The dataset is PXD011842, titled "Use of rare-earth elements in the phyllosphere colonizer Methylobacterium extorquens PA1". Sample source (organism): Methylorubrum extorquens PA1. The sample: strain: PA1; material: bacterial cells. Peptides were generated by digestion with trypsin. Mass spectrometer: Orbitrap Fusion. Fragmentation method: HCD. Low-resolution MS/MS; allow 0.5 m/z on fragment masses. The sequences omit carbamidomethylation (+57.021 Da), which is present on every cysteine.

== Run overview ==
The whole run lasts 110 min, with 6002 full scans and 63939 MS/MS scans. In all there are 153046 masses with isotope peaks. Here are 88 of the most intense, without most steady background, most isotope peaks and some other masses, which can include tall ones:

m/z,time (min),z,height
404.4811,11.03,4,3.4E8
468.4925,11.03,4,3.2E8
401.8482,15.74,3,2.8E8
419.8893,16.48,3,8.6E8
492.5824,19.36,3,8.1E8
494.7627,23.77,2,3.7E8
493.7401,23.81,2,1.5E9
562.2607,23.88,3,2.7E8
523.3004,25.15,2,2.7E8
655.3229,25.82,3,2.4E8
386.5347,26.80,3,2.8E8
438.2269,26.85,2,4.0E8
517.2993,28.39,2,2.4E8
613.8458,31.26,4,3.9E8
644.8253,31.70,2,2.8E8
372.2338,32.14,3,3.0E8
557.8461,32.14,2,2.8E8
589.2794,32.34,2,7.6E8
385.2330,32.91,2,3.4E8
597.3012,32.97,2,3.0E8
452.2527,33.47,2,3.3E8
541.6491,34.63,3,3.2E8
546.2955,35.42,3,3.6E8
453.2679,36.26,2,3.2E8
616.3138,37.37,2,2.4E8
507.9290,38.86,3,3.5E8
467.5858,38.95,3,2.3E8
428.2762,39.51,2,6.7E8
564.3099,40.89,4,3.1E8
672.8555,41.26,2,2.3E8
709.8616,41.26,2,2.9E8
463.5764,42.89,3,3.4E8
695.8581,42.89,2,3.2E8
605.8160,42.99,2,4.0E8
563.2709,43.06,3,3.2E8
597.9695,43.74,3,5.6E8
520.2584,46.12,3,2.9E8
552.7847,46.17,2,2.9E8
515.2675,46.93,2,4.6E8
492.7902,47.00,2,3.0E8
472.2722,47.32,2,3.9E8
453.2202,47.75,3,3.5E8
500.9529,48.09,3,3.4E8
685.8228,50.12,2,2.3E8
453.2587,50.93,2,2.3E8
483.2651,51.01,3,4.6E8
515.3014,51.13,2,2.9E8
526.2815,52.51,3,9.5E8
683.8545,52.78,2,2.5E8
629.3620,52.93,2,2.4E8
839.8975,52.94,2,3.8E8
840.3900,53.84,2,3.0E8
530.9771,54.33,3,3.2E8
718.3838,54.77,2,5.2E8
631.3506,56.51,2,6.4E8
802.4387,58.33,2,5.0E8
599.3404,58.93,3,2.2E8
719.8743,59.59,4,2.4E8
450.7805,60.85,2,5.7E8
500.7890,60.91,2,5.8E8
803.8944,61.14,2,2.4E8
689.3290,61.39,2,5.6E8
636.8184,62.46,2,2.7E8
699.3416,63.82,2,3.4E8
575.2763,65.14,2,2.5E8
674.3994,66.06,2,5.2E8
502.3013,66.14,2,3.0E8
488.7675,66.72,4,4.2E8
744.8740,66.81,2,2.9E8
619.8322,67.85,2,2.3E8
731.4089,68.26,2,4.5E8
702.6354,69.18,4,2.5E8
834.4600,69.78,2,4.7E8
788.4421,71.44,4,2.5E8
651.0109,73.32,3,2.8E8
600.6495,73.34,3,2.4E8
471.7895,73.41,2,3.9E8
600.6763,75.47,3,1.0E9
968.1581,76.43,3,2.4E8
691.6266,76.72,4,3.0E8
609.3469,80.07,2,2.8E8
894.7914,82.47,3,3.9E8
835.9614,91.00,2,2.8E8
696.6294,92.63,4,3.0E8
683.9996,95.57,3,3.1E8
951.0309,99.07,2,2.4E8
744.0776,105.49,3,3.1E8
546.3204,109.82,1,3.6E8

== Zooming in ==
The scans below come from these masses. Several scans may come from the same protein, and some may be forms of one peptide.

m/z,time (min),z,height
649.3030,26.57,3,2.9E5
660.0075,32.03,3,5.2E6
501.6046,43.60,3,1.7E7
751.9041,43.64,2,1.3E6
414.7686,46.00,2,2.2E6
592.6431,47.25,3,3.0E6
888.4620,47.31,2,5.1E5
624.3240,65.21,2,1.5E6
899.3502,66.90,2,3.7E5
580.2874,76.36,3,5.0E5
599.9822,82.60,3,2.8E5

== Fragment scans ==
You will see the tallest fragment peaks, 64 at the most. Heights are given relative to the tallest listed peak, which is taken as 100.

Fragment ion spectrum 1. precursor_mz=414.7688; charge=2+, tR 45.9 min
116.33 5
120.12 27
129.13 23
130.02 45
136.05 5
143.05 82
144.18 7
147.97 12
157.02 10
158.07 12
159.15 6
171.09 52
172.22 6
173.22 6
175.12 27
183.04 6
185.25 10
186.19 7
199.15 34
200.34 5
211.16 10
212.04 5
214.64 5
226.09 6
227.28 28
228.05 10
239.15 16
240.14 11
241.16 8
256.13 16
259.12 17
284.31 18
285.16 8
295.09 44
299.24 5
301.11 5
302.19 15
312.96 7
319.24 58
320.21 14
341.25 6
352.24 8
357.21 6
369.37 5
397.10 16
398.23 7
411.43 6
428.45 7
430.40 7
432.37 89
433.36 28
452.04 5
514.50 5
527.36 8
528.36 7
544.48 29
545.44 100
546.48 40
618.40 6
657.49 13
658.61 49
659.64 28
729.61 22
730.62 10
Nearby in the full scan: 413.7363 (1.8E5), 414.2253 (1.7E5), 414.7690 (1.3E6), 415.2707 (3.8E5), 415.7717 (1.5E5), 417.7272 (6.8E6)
Peptide: VAILISGR [0.99]
Source protein: Phosphoribosylglycinamide formyltransferase (purN, B7KZF0, Methylorubrum extorquens)
Annotation:
545.44 → y5
432.37 → y4
143.05 → a2
319.24 → y3
171.09 → b2
658.61 → y6
546.48 → y5 iso1
433.36 → y4 iso1
175.12 → y1
729.61 → y7
284.31 → b3
256.13 → a3
302.19 → y3-NH3
730.62 → y7 iso1
527.36 → y5-H2O
369.37 → a4

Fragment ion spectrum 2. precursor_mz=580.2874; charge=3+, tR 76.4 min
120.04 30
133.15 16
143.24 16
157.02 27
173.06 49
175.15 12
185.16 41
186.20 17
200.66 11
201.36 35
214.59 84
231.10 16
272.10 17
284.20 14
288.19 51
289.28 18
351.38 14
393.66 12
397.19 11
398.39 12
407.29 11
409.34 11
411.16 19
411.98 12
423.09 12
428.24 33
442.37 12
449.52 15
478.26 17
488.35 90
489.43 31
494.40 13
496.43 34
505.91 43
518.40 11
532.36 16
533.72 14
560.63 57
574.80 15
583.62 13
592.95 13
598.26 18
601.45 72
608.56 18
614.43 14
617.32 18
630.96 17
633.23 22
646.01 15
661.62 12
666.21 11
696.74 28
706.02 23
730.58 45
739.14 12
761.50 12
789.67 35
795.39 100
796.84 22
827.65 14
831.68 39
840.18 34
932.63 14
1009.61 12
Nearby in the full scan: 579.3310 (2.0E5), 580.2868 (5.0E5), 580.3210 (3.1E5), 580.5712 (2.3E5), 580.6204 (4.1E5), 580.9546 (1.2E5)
Peptide: DRSFCELTEIAELR [0.99]
Source protein: Uncharacterized protein (TK0001_0829, A0A2N9AJB0, Methylorubrum extorquens)
Annotation:
795.39 → b6
488.35 → y4
601.45 → y5
288.19 → y2
730.58 → y6
831.68 → y7
496.43 → b8-H2O²⁺
489.43 → y4 iso1
120.04 → immonium F
617.32 → y10²⁺ or b10-H2O²⁺
272.10 → b2
398.39 → b6²⁺
175.15 → y1
1009.61 → b8
666.21 → b5

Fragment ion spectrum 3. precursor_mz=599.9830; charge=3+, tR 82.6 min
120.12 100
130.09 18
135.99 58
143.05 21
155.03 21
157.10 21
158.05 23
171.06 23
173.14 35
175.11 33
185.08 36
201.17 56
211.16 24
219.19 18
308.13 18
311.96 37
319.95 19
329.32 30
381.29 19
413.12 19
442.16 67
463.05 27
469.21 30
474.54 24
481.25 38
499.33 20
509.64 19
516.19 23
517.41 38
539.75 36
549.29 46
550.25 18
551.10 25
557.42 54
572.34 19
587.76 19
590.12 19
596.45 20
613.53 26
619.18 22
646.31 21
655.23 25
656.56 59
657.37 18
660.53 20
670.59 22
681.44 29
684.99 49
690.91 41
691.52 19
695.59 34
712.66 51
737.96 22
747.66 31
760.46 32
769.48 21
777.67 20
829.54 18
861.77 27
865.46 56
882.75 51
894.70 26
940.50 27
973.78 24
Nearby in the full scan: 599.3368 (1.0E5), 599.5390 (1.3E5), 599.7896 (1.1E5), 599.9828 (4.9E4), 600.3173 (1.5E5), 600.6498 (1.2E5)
Peptide: HEPGQYLGFLVDLPGR [0.98]
Source protein: Flavohemoprotein (hmp, A0A2N9AWV0, Methylorubrum extorquens)
Annotation:
120.12 → immonium F
442.16 → b8²⁺ or y4
656.56 → y6
135.99 → immonium Y
557.42 → y5
549.29 → b5
175.11 → y1
329.32 → y3
211.16 → b4²⁺
973.78 → y9
769.48 → y7
657.37 → y6 iso1
550.25 → b5 iso1

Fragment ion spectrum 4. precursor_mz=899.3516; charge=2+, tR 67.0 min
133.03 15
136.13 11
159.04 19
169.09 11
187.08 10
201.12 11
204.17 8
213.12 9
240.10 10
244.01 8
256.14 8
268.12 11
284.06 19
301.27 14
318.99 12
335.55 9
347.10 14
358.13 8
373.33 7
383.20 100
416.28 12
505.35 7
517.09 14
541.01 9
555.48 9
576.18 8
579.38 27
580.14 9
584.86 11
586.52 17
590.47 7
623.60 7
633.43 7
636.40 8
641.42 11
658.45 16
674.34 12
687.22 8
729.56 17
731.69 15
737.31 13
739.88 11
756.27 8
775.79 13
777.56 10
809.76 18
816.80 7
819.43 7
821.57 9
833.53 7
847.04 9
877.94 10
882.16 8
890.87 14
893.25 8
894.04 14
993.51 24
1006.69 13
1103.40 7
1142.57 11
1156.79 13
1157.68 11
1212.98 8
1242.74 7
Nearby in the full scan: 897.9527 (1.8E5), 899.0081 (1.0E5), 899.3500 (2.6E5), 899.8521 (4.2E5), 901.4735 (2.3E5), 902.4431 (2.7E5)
Peptide: CREPDYGDWNWDAN [0.99]
Source protein: Uncharacterized protein (TK0001_0829, A0A2N9AJB0, Methylorubrum extorquens)
Annotation:
993.51 → b8
159.04 → immonium W
658.45 → b5
133.03 → y1 or a1
318.99 → y3
136.13 → immonium Y
641.42 → b5-NH3
187.08 → y2-NH3
821.57 → b6
204.17 → y2
833.53 → b13²⁺
590.47 → b9²⁺
819.43 → y13²⁺
505.35 → y4

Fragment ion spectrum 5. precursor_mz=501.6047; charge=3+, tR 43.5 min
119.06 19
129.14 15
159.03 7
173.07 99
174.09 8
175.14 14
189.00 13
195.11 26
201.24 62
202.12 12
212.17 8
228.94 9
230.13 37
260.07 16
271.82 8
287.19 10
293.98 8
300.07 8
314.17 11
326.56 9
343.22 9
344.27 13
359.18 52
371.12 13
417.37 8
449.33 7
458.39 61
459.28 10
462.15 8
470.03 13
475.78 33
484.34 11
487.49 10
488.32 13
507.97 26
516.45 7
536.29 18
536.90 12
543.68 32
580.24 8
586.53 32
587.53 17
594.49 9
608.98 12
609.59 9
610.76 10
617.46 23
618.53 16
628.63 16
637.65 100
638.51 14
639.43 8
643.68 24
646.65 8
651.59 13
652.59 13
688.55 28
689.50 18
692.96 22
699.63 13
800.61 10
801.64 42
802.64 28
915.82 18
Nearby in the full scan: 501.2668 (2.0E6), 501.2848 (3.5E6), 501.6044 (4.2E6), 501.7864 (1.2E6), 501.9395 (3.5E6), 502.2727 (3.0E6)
Peptide: TQGMAVDTIKVPSR [0.99]
Source protein: NADH-quinone oxidoreductase subunit J (BK022_22915, A0A1S1P172, Methylorubrum extorquens)
Annotation:
637.65 → y12²⁺
458.39 → y4
359.18 → y3
230.13 → b2
543.68 → y10²⁺
586.53 → y5
507.97 → y9²⁺
915.82 → y8
175.14 → y1
699.63 → y6
608.98 → y11²⁺
800.61 → y7
287.19 → b3
293.98 → y5²⁺
212.17 → b2-H2O
449.33 → y8-H2O²⁺

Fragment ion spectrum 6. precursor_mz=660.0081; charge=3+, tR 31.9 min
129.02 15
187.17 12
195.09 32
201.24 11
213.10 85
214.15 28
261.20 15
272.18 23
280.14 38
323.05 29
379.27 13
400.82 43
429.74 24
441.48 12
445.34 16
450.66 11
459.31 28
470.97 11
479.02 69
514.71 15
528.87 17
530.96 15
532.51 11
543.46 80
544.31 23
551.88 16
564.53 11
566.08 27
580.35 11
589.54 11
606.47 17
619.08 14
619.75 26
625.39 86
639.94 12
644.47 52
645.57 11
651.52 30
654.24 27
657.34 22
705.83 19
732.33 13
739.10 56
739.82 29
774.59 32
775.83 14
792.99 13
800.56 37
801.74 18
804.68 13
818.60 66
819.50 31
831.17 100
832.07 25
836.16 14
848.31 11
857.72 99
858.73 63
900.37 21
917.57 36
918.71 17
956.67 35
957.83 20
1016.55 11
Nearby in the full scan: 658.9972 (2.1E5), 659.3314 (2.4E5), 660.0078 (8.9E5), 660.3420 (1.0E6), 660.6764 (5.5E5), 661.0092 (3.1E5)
Peptide: M[+15.9949]ESAFDVIIVGGGAAGIGAAR [0.80]
Source protein: Tryptophan 2-monooxygenase (KEC54_25225, A0AAX3WFS3, Methylorubrum extorquens), if the peptide is right
Annotation:
857.72 → y11
479.02 → y12²⁺
858.73 → y11 iso1
400.82 → y10²⁺
800.56 → y10
956.67 → y12
654.24 → precursor-H2O³⁺
957.83 → y12 iso1
801.74 → y10 iso1

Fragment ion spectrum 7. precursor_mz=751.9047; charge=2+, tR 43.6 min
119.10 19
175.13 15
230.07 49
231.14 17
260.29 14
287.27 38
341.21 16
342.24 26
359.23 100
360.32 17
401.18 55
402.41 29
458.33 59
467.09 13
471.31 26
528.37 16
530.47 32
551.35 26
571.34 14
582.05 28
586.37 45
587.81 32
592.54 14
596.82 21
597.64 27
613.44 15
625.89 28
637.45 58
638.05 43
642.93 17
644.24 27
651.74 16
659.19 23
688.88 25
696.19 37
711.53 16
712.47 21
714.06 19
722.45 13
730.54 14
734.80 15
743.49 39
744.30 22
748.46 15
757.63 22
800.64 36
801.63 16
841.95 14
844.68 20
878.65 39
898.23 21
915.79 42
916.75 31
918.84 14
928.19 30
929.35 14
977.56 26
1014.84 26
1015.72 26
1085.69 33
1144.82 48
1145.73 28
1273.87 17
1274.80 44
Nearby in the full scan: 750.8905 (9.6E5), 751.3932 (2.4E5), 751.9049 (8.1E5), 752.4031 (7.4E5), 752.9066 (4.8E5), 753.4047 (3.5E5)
The same neutral mass as scan 5, in a different charge state and at about the same time. Recurring here: that scan's b3, y1, y3, y4, y5, y7, y8 and y12²⁺.
Peptide: TQGMAVDTIKVPSR [0.99]
Source protein: NADH-quinone oxidoreductase subunit J (BK022_22915, A0A1S1P172, Methylorubrum extorquens)
Annotation:
359.23 → y3
458.33 → y4
637.45 → y12²⁺
401.18 → b4-NH3 or y7²⁺
230.07 → b2
1144.82 → b11
586.37 → y5
915.79 → y8
287.27 → b3
800.64 → y7
1085.69 → y10
916.75 → y8 iso1
1145.73 → b11 iso1
1014.84 → y9
471.31 → b5-H2O
342.24 → y3-NH3
1273.87 → y12
360.32 → y3 iso1
801.63 → y7 iso1
341.21 → y3-H2O
175.13 → y1
571.34 → b6-NH3

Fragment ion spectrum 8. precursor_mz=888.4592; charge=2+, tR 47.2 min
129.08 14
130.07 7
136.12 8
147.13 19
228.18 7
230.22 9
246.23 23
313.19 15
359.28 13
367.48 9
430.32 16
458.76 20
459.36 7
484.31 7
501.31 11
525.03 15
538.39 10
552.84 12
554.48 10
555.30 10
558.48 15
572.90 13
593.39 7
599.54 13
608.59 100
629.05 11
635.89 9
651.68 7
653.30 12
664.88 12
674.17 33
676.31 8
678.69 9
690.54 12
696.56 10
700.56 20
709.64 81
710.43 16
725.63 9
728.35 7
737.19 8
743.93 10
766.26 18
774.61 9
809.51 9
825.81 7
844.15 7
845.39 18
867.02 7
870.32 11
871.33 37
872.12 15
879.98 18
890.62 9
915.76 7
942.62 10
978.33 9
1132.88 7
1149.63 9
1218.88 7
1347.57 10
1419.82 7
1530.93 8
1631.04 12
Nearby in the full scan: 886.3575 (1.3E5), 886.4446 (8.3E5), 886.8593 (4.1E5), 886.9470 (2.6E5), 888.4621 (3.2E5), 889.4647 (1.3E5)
Peptide: TQTARPTCVEAMALVK [0.99]
Source protein: Uncharacterized protein (TK0001_0829, A0A2N9AJB0, Methylorubrum extorquens)
Annotation:
608.59 → b11²⁺
709.64 → b13²⁺
674.17 → b12²⁺
246.23 → y2
458.76 → b8²⁺
147.13 → y1
430.32 → y4
558.48 → b5
313.19 → b3-H2O
129.08 → y1-H2O
572.90 → b10²⁺
359.28 → y3
230.22 → b2
728.35 → a7
228.18 → y2-H2O

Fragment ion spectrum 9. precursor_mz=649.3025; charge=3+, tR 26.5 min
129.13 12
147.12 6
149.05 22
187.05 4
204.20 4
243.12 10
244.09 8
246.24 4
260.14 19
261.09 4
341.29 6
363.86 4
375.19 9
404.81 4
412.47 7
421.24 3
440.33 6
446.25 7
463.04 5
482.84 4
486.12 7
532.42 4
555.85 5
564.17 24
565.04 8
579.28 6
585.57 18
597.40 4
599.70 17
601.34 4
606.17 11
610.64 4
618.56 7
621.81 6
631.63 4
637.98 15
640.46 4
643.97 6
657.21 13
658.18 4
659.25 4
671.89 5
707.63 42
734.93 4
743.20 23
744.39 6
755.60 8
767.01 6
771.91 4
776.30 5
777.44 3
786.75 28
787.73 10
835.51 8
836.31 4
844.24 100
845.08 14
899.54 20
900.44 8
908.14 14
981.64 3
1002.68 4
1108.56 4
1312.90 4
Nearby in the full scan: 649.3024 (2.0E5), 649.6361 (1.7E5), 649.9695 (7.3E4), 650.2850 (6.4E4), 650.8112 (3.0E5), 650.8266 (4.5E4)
Peptide: MQDSATADGSARPPDEAVK [0.99]
Source protein: EAL domain-containing protein (KEC54_01995, A0AAX3WGE2, Methylorubrum extorquens)
Annotation:
844.24 → y17²⁺
707.63 → y14²⁺
786.75 → y16²⁺
564.17 → y11²⁺
743.20 → y15²⁺
260.14 → b2
908.14 → y18²⁺
657.21 → y13²⁺
129.13 → y1-H2O
243.12 → b2-NH3
375.19 → b3
755.60 → y7
446.25 → y4
147.12 → y1
246.24 → y2
640.46 → y6-H2O

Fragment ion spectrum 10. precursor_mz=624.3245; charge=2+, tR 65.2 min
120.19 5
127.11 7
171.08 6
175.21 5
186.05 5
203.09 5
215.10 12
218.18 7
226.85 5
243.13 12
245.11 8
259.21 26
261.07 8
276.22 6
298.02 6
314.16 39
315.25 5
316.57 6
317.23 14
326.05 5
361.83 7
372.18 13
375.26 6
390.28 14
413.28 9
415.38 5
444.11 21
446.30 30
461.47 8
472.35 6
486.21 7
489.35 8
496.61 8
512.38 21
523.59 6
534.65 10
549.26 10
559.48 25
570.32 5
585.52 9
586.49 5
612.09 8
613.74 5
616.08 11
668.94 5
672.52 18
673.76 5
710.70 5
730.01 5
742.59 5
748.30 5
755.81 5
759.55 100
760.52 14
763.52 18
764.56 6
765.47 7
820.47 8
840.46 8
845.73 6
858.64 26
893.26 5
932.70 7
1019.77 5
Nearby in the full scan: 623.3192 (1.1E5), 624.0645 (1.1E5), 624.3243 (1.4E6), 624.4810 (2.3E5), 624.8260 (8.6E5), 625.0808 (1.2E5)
Peptide: GSNMVSLIEAAR [0.99]
Source protein: Phosphoribosylglycinamide formyltransferase (purN, B7KZF0, Methylorubrum extorquens)
Annotation:
759.55 → y7
446.30 → y4
259.21 → b3
858.64 → y8
559.48 → y5
672.52 → y6
317.23 → y3
760.52 → y7 iso1
390.28 → b4
372.18 → b4-H2O
489.35 → b5
127.11 → b2-H2O
472.35 → b5-NH3
742.59 → y7-NH3
175.21 → y1

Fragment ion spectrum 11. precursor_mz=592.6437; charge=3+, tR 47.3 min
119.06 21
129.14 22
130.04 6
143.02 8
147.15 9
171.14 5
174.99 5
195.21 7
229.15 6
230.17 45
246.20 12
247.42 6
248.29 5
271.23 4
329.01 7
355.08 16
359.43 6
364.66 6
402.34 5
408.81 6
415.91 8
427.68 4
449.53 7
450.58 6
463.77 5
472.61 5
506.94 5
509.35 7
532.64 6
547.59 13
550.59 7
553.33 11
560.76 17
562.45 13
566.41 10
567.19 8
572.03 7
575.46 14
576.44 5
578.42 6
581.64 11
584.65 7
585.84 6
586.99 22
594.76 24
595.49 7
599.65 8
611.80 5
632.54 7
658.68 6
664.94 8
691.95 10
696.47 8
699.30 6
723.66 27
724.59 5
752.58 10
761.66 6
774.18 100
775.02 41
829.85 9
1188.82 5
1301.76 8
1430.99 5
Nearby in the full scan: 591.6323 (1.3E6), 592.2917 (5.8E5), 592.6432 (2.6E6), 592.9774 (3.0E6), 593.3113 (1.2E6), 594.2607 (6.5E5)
The same neutral mass as scan 8, in a different charge state and at about the same time. Recurring here: that scan's b2, y1, y2 and y3.
Peptide: TQTARPTCVEAMALVK [0.99]
Source protein: Uncharacterized protein (TK0001_0829, A0A2N9AJB0, Methylorubrum extorquens)
Annotation:
774.18 → y14²⁺
230.17 → b2
723.66 → y13²⁺
586.99 → precursor-H2O³⁺
129.14 → y1-H2O
246.20 → y2
147.15 → y1
664.94 → b12-H2O²⁺
632.54 → y6
359.43 → y3
229.15 → y2-NH3
402.34 → b4

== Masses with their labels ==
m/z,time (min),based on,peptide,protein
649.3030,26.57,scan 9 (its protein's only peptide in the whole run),MQDSATADGSARPPDEAVK,EAL domain-containing protein (A0AAX3WGE2) (rests on one peptide)
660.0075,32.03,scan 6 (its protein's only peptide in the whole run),M[+15.9949]ESAFDVIIVGGGAAGIGAAR (uncertain),"Tryptophan 2-monooxygenase (A0AAX3WFS3), if the peptide is right (rests on one peptide)"
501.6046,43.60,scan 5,TQGMAVDTIKVPSR,NADH-quinone oxidoreductase subunit J (A0A1S1P172)
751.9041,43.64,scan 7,TQGMAVDTIKVPSR,NADH-quinone oxidoreductase subunit J (A0A1S1P172)
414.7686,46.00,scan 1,VAILISGR,purN
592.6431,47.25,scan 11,TQTARPTCVEAMALVK,Uncharacterized protein (A0A2N9AJB0)
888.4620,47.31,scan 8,TQTARPTCVEAMALVK,Uncharacterized protein (A0A2N9AJB0)
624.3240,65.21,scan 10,GSNMVSLIEAAR,purN
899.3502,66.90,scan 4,CREPDYGDWNWDAN,Uncharacterized protein (A0A2N9AJB0)
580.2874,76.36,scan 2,DRSFCELTEIAELR,Uncharacterized protein (A0A2N9AJB0)
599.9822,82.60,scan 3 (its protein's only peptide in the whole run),HEPGQYLGFLVDLPGR,hmp (rests on one peptide)

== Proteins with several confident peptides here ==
- Scans 1 and 10: 2 peptides of Phosphoribosylglycinamide formyltransferase (purN, B7KZF0, Methylorubrum extorquens). These scans cover residues 10-29 of its 219 residues.
- Scans 2, 4, 8 and 11: 3 peptides of Uncharacterized protein (TK0001_0829, A0A2N9AJB0, Methylorubrum extorquens). These scans cover residues 32-47, 67-80 and 96-109 of its 109 residues.